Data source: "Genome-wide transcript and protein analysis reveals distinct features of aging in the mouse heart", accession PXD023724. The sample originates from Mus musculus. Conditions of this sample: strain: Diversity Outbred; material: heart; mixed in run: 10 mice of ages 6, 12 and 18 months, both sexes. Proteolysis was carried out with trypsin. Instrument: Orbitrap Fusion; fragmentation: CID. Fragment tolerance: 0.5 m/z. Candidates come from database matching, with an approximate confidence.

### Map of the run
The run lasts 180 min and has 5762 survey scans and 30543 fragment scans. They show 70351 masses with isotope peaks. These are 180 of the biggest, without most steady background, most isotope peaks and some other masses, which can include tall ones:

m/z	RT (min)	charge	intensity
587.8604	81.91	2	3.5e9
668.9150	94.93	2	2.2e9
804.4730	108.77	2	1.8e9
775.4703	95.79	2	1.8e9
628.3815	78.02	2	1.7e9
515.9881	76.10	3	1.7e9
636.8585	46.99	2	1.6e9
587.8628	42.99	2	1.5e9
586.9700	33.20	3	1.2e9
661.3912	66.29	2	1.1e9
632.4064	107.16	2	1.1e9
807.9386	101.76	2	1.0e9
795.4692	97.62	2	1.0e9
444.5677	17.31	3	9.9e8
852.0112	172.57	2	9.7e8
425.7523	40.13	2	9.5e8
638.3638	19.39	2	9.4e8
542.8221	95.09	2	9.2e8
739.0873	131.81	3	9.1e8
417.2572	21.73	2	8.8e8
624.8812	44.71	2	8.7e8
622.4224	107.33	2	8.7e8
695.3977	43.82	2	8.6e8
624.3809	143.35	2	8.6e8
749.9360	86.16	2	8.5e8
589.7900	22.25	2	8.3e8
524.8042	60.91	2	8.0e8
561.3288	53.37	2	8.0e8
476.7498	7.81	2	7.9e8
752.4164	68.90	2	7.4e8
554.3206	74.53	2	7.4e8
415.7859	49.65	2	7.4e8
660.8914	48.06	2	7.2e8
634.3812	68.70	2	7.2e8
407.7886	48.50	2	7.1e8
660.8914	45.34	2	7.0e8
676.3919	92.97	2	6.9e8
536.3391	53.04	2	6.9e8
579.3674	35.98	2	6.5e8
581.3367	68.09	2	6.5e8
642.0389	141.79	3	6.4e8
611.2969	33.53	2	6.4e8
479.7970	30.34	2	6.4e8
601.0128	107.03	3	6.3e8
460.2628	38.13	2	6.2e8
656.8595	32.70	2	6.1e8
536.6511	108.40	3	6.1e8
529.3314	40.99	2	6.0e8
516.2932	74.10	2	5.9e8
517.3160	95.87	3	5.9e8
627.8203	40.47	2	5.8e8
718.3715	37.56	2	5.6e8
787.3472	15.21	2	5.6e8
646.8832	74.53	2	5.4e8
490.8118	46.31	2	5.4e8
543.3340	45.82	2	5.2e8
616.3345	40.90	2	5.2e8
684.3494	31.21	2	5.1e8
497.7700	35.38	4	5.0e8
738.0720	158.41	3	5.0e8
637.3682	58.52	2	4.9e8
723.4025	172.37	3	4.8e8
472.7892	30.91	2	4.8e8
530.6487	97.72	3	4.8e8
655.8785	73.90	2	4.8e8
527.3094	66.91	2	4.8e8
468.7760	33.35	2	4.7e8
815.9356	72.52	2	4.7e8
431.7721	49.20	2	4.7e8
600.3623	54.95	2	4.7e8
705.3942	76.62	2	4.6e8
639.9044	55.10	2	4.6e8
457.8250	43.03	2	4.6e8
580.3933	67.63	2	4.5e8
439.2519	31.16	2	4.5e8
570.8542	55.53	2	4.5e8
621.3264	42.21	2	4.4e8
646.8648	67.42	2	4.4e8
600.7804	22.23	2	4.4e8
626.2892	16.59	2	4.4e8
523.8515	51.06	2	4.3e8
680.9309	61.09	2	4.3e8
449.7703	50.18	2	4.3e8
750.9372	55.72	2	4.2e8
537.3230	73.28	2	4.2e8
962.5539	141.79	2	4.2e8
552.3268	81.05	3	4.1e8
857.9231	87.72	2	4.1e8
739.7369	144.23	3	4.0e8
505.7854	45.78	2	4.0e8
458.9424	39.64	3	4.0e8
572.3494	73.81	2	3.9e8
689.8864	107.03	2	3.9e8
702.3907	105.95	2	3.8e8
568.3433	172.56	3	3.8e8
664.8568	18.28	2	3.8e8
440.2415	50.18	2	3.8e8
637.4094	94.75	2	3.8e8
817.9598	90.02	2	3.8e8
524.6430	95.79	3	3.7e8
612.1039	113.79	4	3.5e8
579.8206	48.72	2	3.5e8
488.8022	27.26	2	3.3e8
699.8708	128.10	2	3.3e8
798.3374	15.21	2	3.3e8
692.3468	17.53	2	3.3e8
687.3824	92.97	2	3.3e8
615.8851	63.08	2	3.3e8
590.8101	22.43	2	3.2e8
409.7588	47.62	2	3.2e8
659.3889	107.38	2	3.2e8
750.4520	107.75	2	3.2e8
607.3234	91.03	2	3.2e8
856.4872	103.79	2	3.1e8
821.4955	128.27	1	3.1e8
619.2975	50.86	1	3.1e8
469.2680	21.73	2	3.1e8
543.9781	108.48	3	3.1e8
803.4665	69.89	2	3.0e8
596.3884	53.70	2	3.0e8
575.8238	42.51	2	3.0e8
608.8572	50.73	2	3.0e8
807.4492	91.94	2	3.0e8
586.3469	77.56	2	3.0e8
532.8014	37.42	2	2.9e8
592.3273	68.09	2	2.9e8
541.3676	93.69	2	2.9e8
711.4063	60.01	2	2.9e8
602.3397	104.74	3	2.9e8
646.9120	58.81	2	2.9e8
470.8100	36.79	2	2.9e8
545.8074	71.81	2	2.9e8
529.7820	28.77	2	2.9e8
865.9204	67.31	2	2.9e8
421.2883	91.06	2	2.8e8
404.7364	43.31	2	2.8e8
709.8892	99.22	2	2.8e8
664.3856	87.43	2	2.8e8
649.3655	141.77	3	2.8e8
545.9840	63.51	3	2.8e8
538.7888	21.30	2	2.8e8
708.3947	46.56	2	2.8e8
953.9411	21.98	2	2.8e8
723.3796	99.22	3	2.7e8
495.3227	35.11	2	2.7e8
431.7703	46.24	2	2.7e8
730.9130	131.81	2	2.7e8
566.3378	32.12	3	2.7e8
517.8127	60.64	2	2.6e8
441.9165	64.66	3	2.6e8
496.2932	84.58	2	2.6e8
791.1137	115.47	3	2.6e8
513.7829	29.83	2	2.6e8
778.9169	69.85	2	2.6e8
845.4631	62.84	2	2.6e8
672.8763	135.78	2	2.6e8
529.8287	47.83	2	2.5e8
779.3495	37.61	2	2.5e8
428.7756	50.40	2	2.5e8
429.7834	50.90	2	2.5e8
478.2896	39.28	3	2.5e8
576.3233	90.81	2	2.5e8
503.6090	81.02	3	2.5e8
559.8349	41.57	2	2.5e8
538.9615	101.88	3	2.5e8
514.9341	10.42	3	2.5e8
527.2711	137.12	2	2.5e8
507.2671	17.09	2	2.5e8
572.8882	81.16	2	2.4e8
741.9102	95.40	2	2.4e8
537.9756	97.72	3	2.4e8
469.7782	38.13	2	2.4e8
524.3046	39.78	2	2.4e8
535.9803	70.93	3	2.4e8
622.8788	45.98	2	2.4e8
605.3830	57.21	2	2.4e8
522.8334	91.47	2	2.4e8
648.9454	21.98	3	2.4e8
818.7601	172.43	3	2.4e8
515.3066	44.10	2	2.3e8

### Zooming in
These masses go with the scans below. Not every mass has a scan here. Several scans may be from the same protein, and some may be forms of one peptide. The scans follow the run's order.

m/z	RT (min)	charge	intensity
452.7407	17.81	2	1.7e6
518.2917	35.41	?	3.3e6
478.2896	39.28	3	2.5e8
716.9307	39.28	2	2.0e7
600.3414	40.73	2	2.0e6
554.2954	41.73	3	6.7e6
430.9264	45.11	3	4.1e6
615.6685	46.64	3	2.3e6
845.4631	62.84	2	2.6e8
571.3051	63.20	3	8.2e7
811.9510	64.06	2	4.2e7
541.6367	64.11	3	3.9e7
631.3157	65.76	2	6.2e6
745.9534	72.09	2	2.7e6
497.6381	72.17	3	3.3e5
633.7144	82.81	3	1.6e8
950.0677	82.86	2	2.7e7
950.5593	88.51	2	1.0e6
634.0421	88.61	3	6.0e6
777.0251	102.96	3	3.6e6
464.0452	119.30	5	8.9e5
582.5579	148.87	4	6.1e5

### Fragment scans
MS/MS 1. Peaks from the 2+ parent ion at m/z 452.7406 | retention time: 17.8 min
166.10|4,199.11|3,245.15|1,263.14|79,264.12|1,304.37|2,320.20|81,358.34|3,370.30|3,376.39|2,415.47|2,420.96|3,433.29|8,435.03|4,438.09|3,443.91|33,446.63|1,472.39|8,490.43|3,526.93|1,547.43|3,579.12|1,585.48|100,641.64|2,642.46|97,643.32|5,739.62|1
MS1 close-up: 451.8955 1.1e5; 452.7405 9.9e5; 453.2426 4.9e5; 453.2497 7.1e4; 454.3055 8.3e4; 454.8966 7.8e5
Possible identities:
1) (+229.16)-QGGLGPM(+15.99) (0.99)
Source protein: Peroxiredoxin-1 (Prdx1, P35700)
Ion assignments: y1 166.10, y2-H2O 245.15, y2 263.14, y3 320.20, b1 358.34, y4 433.29, parent-H2O²⁺ 443.91, b3 472.39, y5 490.43, y6 547.43, b4 585.48, b5 642.46, b5 isotope 643.32, b6 739.62

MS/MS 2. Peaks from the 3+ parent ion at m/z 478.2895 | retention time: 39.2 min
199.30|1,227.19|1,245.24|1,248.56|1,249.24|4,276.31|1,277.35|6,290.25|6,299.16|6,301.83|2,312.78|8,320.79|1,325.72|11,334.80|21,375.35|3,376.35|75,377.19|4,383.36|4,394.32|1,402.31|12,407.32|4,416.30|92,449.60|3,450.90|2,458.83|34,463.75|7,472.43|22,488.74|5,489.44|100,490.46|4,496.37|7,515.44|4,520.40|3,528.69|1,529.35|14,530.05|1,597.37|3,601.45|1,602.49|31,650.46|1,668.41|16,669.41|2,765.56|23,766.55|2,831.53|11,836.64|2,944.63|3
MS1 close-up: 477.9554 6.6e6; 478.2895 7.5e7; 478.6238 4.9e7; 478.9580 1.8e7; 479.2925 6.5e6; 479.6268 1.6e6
Possible identities:
1) (+229.16)-EHTAYLIK(+229.16) (0.99)
Source protein: Cytochrome b-c1 complex subunit 1, mitochondrial (Uqcrc1, Q9CZ13)
Ion assignments: b3²⁺ 299.16, b4-H2O²⁺ 325.72, b4²⁺ 334.80, y1 376.35, y1 isotope 377.19, y4²⁺ 383.36, b5-H2O²⁺ 407.32, b5²⁺ 416.30, y2 489.44, y2 isotope 490.46, b2 496.37, b7-H2O²⁺ 520.40, b3 597.37, y3 602.49, b4 668.41, b4 isotope 669.41, y4 765.56, y4 isotope 766.55, b5 831.53, y5 836.64, b6 944.63

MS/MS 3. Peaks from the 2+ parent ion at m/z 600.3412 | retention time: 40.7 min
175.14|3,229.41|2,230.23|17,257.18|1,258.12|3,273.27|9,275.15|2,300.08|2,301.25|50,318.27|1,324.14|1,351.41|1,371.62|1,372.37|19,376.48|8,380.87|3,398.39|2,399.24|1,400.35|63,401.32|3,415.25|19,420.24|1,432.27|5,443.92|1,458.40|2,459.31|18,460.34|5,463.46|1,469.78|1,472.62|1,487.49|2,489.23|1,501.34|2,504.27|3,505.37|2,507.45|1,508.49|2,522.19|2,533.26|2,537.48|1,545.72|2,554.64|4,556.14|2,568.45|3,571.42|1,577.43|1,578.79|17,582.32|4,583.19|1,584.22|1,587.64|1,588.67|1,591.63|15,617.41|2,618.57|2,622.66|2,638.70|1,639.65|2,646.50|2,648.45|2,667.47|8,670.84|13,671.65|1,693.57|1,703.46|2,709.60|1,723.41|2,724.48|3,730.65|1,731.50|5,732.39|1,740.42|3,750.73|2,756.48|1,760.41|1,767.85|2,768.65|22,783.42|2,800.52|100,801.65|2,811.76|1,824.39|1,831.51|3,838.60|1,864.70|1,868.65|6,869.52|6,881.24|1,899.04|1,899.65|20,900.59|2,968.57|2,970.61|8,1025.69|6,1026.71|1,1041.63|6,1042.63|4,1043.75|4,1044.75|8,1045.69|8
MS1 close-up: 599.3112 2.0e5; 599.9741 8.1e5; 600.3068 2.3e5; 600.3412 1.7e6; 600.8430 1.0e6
Possible identities:
1) (+229.16)-AVPGLTPC(+57.02)R (0.99)
Source protein: Cytochrome b-c1 complex subunit 1, mitochondrial (Uqcrc1, Q9CZ13)
Ion assignments: y1 175.14, a1 273.27, b1 301.25, a2 372.37, b2 400.35, b2 isotope 401.32, y3-NH3 415.25, y3 432.27, y4 533.26, parent-H2O²⁺ 591.63, b5 667.47, b6 768.65, y7 800.52, y7 isotope 801.65, y8 899.65, y8 isotope 900.59, b8 1025.69, b8 isotope 1026.71

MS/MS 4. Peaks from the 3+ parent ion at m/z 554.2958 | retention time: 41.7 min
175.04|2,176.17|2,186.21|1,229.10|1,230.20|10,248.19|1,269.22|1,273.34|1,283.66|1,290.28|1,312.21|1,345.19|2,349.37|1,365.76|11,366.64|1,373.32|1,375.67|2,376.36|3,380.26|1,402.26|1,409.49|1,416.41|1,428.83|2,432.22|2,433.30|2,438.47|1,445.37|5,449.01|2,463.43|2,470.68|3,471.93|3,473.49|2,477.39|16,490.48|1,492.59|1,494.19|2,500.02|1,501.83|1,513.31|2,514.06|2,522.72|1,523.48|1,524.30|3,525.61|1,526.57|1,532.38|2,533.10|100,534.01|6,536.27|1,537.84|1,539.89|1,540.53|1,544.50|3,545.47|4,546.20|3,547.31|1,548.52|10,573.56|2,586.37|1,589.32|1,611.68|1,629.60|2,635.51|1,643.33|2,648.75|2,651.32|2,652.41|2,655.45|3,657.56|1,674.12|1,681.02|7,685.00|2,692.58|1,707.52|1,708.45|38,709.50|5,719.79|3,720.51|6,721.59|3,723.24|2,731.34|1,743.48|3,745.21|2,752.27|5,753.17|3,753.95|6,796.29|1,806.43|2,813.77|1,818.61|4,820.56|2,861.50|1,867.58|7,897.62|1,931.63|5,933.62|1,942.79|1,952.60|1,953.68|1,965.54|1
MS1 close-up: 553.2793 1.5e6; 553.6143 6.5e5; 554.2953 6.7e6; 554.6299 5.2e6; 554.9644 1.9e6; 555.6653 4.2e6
Possible identities:
1) (+229.16)-ATAVM(+15.99)PDGQFK(+229.16) with a sodium ion in place of a proton (+21.982 Da); the site is not settled (0.90)
Source protein: Peroxiredoxin-1 (Prdx1, P35700)
Ion assignments: y1 376.36, a3 445.37, y6²⁺ 471.93, b7²⁺ 477.39, y7²⁺ 545.47, parent-H2O³⁺ 548.52, b10²⁺ 643.33, y10²⁺ 681.02, y4 708.45, y4 isotope 709.50

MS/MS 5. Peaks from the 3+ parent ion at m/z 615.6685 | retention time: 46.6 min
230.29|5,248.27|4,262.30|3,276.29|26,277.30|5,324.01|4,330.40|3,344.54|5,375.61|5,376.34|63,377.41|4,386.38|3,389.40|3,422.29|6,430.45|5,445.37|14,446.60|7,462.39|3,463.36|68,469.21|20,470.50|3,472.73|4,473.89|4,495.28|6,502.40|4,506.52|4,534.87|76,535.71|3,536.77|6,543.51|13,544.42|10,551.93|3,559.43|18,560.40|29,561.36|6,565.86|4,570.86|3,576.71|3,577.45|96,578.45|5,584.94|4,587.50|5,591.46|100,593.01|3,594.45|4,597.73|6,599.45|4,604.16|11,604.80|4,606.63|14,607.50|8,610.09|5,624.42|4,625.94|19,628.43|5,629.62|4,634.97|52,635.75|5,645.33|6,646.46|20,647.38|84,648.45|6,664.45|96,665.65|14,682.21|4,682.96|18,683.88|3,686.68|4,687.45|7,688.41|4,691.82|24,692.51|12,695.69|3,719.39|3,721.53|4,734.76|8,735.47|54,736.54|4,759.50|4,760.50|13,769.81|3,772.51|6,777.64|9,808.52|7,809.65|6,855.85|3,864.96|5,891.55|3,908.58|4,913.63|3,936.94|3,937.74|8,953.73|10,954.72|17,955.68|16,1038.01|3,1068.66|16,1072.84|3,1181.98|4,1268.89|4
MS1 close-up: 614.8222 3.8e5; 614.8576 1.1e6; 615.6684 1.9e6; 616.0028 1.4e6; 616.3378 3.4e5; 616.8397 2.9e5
Possible identities:
1) (+229.16)-HQEALEMISNSK(+229.16) (0.99)
Source protein: Secernin-3 (Scrn3, Q3TMH2)
Ion assignments: y1 376.34, y1 isotope 377.41, y2-H2O 445.37, y2 463.36, b6²⁺ 469.21, b2 495.28, b7²⁺ 534.87, y3-H2O 559.43, y3-NH3 560.40, y3-NH3 isotope 561.36, y3 577.45, y3 isotope 578.45, b8²⁺ 591.46, b3 624.42, b9-H2O²⁺ 625.94, b9²⁺ 634.97, y4-H2O 646.46, y4-NH3 647.38, y4-NH3 isotope 648.45, y4 664.45, y4 isotope 665.65, b10-H2O²⁺ 682.96, b10²⁺ 691.82, b11²⁺ 735.47, y5-H2O 759.50, y5-NH3 760.50, y5 777.64, b5 808.52, y6 908.58, b7 1068.66

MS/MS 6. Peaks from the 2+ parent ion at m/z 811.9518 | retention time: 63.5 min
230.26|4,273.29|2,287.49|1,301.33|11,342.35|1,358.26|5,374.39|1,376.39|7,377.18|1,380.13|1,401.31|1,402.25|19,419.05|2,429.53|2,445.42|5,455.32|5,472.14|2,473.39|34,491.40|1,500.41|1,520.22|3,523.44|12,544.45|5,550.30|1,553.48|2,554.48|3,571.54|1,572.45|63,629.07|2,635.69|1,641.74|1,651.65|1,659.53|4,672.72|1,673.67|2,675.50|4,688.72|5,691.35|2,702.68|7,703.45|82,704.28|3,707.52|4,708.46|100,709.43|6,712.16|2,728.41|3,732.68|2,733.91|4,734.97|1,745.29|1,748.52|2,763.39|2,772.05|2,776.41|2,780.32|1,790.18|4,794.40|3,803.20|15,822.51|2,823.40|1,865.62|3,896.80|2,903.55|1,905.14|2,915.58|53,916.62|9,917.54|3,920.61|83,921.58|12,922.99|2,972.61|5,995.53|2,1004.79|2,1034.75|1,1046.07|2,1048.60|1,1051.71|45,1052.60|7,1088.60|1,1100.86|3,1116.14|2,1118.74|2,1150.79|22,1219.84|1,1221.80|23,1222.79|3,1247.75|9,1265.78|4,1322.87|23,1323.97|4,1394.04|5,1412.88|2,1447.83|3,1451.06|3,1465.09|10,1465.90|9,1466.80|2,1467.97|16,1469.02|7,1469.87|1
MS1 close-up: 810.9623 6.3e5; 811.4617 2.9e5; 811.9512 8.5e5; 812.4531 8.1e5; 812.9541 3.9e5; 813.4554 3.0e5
Possible identities:
1) (+229.16)-ATAVMPDGQFK(+229.16) (0.99)
Source protein: Peroxiredoxin-1 (Prdx1, P35700)
Ion assignments: b1 301.33, y1 376.39, b2 402.25, a3 445.42, b3-H2O 455.32, b3 473.39, y2 523.44, a4 544.45, b4-H2O 554.48, b4 572.45, a5 675.50, b5 703.45, b5 isotope 704.28, y4 708.46, y4 isotope 709.43, parent-H2O²⁺ 803.20, b7 915.58, b7 isotope 916.62, y6 920.61, y6 isotope 921.58, b8 972.61, y7 1051.71, y7 isotope 1052.60, y8 1150.79, y9 1221.80, y9 isotope 1222.79, b10 1247.75, y10 1322.87, y10 isotope 1323.97

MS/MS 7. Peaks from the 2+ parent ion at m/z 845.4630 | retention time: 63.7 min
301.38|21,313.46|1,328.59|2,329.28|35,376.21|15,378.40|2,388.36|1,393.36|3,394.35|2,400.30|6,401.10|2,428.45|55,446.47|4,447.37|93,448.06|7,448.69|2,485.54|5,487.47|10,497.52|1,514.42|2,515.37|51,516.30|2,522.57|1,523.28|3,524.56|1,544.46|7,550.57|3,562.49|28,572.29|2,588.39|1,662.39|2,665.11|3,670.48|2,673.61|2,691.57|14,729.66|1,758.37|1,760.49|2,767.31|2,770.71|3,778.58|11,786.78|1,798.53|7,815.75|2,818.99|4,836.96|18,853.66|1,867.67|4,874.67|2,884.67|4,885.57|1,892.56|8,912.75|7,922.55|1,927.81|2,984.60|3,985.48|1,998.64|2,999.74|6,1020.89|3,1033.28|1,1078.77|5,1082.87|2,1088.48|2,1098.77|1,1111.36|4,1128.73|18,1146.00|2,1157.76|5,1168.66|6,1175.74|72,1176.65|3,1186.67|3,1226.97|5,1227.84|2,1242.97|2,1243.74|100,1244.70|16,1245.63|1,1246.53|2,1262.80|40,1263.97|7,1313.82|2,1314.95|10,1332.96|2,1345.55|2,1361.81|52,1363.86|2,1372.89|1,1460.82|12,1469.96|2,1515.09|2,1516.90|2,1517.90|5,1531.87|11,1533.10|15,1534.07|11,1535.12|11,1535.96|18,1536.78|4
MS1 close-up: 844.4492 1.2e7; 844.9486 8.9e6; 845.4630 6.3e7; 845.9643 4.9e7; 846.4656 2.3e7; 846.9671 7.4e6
Possible identities:
1) (+229.16)-VVSPWNSEDAK(+229.16) (0.99)
Source protein: Pyruvate dehydrogenase E1 component subunit beta, mitochondrial (Pdhb, Q9D051)
Ion assignments: a1 301.38, b1 329.28, y1 376.21, b2 428.45, y2 447.37, a3 487.47, b3 515.37, b3 isotope 516.30, y3-H2O 544.46, y3 562.49, y4 691.57, y5 778.58, b5 798.53, y6-H2O 874.67, a6 884.67, y6 892.56, b6 912.75, b7 999.74, y7 1078.77, b8 1128.73, y8-H2O 1157.76, y8 1175.74, y8 isotope 1176.65, b9 1243.74, y9 1262.80, y9 isotope 1263.97, b10 1314.95, y10 1361.81

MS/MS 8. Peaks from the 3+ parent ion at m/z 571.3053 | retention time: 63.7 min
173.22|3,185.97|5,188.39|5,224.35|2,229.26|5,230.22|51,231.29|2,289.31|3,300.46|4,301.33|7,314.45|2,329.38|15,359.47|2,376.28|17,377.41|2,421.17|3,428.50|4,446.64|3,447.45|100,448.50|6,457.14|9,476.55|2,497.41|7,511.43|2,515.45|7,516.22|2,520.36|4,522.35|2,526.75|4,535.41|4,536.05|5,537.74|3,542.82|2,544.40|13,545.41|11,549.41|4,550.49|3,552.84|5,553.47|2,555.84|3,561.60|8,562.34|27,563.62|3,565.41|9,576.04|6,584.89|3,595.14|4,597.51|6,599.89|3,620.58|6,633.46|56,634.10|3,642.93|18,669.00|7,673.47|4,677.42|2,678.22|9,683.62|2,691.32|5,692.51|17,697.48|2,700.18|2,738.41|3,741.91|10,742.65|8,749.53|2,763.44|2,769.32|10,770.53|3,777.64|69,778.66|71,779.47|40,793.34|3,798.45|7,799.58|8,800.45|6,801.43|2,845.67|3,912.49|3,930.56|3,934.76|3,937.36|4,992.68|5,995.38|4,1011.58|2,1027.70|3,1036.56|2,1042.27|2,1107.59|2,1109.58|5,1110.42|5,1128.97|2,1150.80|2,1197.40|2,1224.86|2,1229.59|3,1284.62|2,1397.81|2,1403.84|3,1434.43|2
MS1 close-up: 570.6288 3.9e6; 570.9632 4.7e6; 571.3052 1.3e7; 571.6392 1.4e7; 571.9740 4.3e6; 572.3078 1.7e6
Compared with scan 7, this peptide measures about 21.98 Da heavier. The peaks in common include scan 7's b1, b2, b3, b5, b6, y1, y2 and y3. Moved by the same mass: that scan's b8 to 1150.80, y9 to 1284.62.
Possible identities:
1) (+229.16)-VVSPWNSEDAK(+229.16) + a sodium ion in place of a proton (+21.982 Da) (site open) (0.90)
Source protein: Pyruvate dehydrogenase E1 component subunit beta, mitochondrial (Pdhb, Q9D051)
Ion assignments: a1 301.33, b1 329.38, y1 376.28, y1 isotope 377.41, b2 428.50, y2 447.45, y2 isotope 448.50, b6²⁺ 457.14, b3-H2O 497.41, b3 515.45, y3-H2O 544.40, y3 562.34, parent-H2O³⁺ 565.41, b9²⁺ 633.46, y9²⁺ 642.93, y10²⁺ 692.51, b5 798.45, b6 912.49, b8 1150.80, y9 1284.62

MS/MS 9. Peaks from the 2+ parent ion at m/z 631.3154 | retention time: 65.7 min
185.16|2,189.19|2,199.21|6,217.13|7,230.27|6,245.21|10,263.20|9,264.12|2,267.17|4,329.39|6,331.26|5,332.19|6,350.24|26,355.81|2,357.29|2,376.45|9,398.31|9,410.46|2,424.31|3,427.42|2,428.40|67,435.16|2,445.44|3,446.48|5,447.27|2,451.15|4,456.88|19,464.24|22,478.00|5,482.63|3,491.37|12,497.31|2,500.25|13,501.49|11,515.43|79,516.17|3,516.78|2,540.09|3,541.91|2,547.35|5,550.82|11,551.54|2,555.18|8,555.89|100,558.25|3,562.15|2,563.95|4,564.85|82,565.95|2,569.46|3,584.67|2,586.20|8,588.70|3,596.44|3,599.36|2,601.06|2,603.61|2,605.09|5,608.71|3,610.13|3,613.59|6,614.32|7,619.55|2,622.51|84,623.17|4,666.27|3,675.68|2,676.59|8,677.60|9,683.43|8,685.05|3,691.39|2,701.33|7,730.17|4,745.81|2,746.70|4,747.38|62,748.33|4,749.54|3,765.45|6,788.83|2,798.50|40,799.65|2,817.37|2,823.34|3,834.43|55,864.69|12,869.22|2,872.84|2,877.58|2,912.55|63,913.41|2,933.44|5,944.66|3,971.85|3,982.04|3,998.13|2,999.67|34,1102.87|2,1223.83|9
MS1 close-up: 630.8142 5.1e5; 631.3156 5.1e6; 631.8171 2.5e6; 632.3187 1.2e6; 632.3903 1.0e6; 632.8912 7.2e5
Compared with scan 7, the neutral mass is about 428.30 Da lighter. The peaks in common include scan 7's b1, b2, b3, b5, b6 and b7. Moved by the same mass: that scan's y4 to 263.20 (y2 here), y5 to 350.24 (y3 here), y6 to 464.24 (y4 here), y8 to 747.38 (y6 here), y9 to 834.43 (y7 here).
Possible identities:
1) (+229.16)-VVSPWNSED (0.99)
Source protein: Pyruvate dehydrogenase E1 component subunit beta, mitochondrial (Pdhb, Q9D051)
Ion assignments: y2-H2O 245.21, y2 263.20, b1 329.39, y3-H2O 332.19, y3 350.24, b2-H2O 410.46, b2 428.40, y4 464.24, b3 515.43, parent-H2O²⁺ 622.51, y6 747.38, y6 isotope 748.33, b5 798.50, b5 isotope 799.65, y7-NH3 817.37, y7 834.43, b6 912.55, b6 isotope 913.41, y8 933.44, b7 999.67

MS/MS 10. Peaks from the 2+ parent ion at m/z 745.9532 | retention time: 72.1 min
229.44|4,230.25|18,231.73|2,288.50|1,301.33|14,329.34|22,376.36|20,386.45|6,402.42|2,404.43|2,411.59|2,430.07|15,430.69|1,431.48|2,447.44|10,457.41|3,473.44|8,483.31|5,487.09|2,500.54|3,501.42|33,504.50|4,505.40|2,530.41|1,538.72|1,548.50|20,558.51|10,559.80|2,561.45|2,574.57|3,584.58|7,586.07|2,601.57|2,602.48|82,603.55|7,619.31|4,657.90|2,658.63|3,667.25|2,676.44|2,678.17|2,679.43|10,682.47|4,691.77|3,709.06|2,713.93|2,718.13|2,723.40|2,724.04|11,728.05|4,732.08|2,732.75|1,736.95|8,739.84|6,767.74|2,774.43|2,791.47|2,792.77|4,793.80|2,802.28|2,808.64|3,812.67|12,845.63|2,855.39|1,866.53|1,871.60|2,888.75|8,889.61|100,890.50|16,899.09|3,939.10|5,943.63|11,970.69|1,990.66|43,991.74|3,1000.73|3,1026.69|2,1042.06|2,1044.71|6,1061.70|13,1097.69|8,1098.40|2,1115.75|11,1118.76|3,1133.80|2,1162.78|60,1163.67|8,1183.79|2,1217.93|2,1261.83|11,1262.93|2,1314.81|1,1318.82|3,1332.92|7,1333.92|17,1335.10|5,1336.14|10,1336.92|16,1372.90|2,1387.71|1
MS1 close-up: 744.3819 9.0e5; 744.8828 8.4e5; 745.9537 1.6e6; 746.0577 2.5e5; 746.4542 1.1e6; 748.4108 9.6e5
Possible identities:
1) (+229.16)-VTATPLMTAK(+229.16) (0.99)
Source protein: Pre-rRNA-processing protein TSR2 homolog (Tsr2, Q8C8T8)
Ion assignments: a1 301.33, b1 329.34, y1 376.36, y2 447.44, a3 473.44, b3-H2O 483.31, b3 501.42, y3 548.50, a4 574.57, b4-H2O 584.58, b4 602.48, b4 isotope 603.55, y4 679.43, b5-NH3 682.47, b6 812.67, y6 889.61, y6 isotope 890.50, b7 943.63, y7 990.66, y7 isotope 991.74, y8 1061.70, b9-H2O 1097.69, b9 1115.75, y9 1162.78, y9 isotope 1163.67

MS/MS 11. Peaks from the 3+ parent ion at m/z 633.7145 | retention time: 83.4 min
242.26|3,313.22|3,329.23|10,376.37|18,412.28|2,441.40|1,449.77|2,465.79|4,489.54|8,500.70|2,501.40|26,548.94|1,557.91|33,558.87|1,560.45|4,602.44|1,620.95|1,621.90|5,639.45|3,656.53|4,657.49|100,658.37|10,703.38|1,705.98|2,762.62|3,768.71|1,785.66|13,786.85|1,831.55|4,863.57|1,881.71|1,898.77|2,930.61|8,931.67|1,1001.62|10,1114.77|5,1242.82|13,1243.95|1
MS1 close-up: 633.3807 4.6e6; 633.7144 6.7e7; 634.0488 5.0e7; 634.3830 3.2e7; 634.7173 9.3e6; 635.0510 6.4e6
Possible identities:
1) (+229.16)-GDVTTQVALQPALK(+229.16) (0.99)
Source protein: Superoxide dismutase [Mn], mitochondrial (Sod2, P09671)
Ion assignments: y4²⁺ 329.23, y1 376.37, b7²⁺ 465.79, y2 489.54, b3 501.40, b9²⁺ 557.91, y3 560.45, b4 602.44, b10²⁺ 621.90, y4-H2O 639.45, y4 657.49, y4 isotope 658.37, b12²⁺ 705.98, b13²⁺ 762.62, y5 785.66, y5 isotope 786.85, b6 831.55, y6 898.77, b7 930.61, b7 isotope 931.67, b8 1001.62, b9 1114.77, b10 1242.82, b10 isotope 1243.95

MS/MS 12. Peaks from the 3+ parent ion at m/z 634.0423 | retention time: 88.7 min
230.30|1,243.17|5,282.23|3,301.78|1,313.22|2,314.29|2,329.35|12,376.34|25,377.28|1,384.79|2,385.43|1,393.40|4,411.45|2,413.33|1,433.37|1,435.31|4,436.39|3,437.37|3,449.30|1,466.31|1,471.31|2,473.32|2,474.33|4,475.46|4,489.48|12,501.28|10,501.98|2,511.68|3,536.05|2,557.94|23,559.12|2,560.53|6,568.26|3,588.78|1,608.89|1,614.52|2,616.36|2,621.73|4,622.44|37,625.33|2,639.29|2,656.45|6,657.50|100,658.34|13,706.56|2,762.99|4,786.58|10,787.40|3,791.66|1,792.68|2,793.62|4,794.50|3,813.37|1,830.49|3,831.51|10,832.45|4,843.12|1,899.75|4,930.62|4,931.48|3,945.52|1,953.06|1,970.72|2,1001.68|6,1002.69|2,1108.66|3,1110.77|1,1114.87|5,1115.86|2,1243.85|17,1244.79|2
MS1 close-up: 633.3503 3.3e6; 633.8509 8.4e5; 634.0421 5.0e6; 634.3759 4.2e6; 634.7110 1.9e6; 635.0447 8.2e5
Relative to scan 11, the neutral mass is about 0.98 Da heavier. Recurring here: that scan's b9, b9²⁺, b13²⁺, y1, y2, y3, y4 and y4²⁺.
Possible identities:
1) (+229.16)-GDVTTQVALQ(+0.98)PALK(+229.16) (0.98)
Source protein: Superoxide dismutase [Mn], mitochondrial (Sod2, P09671)
Ion assignments: y4²⁺ 329.35, y1 376.34, y1 isotope 377.28, y2 489.48, b3 or b8²⁺ 501.28, b9²⁺ 557.94, y3 560.53, b10²⁺ 622.44, y4 657.50, y4 isotope 658.34, b12²⁺ 706.56, b13²⁺ 762.99, y5 786.58, y5 isotope 787.40, b6 831.51, b6 isotope 832.45, y6 899.75, b7 930.62, b7 isotope 931.48, y7 970.72, b8 1001.68, b8 isotope 1002.69, b9 1114.87, b9 isotope 1115.86, b10 1243.85, b10 isotope 1244.79

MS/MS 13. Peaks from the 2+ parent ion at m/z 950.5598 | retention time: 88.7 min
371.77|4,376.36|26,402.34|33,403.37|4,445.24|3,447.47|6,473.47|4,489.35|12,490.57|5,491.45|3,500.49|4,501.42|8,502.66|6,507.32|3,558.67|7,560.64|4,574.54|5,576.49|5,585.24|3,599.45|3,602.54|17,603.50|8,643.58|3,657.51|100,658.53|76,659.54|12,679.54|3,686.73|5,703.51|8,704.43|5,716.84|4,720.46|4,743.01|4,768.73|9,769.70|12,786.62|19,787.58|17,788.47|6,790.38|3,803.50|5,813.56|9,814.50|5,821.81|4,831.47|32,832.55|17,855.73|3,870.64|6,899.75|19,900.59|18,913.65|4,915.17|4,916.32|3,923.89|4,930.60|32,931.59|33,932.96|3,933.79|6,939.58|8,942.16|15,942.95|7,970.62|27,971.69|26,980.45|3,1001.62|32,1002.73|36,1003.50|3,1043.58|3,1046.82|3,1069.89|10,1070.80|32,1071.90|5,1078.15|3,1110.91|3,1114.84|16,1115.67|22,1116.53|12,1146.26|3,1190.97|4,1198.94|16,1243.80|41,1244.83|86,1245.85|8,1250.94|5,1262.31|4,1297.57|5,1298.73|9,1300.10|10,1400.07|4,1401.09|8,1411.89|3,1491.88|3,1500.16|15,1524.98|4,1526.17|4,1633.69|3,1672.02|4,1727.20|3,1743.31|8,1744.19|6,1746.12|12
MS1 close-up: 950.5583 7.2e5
The same neutral mass as scan 12, in a different charge state and at about the same time. The peaks in common include scan 12's b10, y1, y2, y3, y4, y5, y6 and y7.
Possible identities:
1) (+229.16)-GDVTTQVALQ(+0.98)PALK(+229.16) (0.99)
Source protein: Superoxide dismutase [Mn], mitochondrial (Sod2, P09671)
Ion assignments: y1 376.36, b2 402.34, b2 isotope 403.37, a3 473.47, y2 489.35, b3 501.42, y3 560.64, a4 574.54, y9²⁺ 599.45, b4 602.54, b4 isotope 603.50, y4 657.51, b5 703.51, b5 isotope 704.43, y5 786.62, a6 803.50, b6-H2O 813.56, b6 831.47, b6 isotope 832.55, y6 899.75, b7-NH3 913.65, b7 930.60, y7 970.62, b8 1001.62, y8 1069.89, b9 1114.84, b10 1243.80, y11 1400.07, b12 1411.89, b13 1524.98, b13 isotope 1526.17

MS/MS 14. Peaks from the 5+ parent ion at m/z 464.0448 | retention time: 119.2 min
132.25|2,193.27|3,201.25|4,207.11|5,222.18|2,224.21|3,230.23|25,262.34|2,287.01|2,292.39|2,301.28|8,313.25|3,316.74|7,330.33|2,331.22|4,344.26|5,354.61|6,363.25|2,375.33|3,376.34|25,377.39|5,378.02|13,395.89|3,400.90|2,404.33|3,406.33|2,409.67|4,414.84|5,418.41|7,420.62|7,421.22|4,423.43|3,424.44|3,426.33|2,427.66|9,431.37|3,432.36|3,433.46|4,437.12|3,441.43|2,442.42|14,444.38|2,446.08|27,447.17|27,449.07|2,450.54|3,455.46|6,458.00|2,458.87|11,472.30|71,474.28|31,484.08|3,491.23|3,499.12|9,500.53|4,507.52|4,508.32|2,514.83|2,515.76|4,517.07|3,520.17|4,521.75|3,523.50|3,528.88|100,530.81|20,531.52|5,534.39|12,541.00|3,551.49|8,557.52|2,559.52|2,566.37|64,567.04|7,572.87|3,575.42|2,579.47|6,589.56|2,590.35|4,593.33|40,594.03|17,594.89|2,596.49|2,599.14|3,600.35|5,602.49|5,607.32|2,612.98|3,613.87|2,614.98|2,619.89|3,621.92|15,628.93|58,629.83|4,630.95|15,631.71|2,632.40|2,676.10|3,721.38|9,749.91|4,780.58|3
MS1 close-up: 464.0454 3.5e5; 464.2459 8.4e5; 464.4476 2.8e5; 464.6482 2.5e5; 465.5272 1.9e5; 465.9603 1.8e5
Possible identities: unassigned

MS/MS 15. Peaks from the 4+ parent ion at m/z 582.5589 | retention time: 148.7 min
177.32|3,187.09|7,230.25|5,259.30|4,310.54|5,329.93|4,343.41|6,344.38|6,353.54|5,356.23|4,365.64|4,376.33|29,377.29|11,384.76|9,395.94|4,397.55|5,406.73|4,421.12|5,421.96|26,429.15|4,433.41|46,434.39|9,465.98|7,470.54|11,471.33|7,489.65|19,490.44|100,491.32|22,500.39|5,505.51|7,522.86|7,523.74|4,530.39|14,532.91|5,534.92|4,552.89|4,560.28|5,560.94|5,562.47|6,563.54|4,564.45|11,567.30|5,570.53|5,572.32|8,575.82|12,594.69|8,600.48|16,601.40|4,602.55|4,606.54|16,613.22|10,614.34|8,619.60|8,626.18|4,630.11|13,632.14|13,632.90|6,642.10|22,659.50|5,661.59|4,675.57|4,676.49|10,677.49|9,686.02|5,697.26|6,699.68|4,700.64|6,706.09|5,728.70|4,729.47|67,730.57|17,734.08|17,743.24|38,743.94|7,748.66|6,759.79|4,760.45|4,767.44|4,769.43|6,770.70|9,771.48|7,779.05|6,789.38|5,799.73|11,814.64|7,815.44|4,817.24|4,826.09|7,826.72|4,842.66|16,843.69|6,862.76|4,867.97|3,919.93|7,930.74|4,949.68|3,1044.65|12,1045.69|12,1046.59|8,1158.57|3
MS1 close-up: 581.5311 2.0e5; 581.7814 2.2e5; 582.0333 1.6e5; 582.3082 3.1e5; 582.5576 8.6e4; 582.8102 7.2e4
Possible identities:
1) (+229.16)-QVLDRSQARTLDWDK(+229.16) + a calcium ion in place of two protons (+37.947 Da) (site open) (0.90)
Source protein: Ankyrin-1 (Ank1, Q02357)
Ion assignments: y1 376.33, y10-H2O³⁺ 490.44, b8²⁺ 564.45, b3 570.53, b13³⁺ 613.22, y10²⁺ 743.94, y6 1044.65

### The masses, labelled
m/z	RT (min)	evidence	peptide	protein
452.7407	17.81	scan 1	(+229.16)-QGGLGPM(+15.99)	Prdx1
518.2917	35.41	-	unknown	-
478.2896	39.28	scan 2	(+229.16)-EHTAYLIK(+229.16)	Uqcrc1
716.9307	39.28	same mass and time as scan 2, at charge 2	(+229.16)-EHTAYLIK(+229.16)	Uqcrc1
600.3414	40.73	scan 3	(+229.16)-AVPGLTPC(+57.02)R	Uqcrc1
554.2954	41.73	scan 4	(+229.16)-ATAVM(+15.99)PDGQFK(+229.16), carrying a sodium ion in place of a proton (+21.982 Da) at an undetermined site	Prdx1
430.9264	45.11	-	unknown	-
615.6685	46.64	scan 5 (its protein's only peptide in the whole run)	(+229.16)-HQEALEMISNSK(+229.16)	Scrn3 (rests on one peptide)
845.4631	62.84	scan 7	(+229.16)-VVSPWNSEDAK(+229.16)	Pdhb
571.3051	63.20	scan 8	(+229.16)-VVSPWNSEDAK(+229.16) with a sodium ion in place of a proton (+21.982 Da) (unlocalised)	Pdhb
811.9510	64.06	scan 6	(+229.16)-ATAVMPDGQFK(+229.16)	Prdx1
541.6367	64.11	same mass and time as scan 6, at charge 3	(+229.16)-ATAVMPDGQFK(+229.16)	Prdx1
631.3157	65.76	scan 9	(+229.16)-VVSPWNSED	Pdhb
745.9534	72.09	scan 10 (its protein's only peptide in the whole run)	(+229.16)-VTATPLMTAK(+229.16)	Tsr2 (rests on one peptide)
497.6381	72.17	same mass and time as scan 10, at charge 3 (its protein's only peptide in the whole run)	(+229.16)-VTATPLMTAK(+229.16)	Tsr2 (rests on one peptide)
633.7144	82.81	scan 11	(+229.16)-GDVTTQVALQPALK(+229.16)	Sod2
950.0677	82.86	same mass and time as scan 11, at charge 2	(+229.16)-GDVTTQVALQPALK(+229.16)	Sod2
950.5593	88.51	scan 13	(+229.16)-GDVTTQVALQ(+0.98)PALK(+229.16)	Sod2
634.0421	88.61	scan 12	(+229.16)-GDVTTQVALQ(+0.98)PALK(+229.16)	Sod2
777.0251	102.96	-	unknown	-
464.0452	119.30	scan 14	unknown	-
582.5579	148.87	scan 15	(+229.16)-QVLDRSQARTLDWDK(+229.16) plus a calcium ion in place of two protons (+37.947 Da), site not determined	Ank1

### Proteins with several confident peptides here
- Scans 1, 4 and 6: 2 peptides of Peroxiredoxin-1 (Prdx1, P35700). These scans cover residues 17-27 and 94-100 of its 199 residues.
- Scans 2 and 3: 2 peptides of Cytochrome b-c1 complex subunit 1, mitochondrial (Uqcrc1, Q9CZ13). These scans cover residues 127-134 and 261-269 of its 480 residues.
- Scans 7, 8 and 9: 2 peptides of Pyruvate dehydrogenase E1 component subunit beta, mitochondrial (Pdhb, Q9D051). These scans cover residues 174-184 of its 359 residues.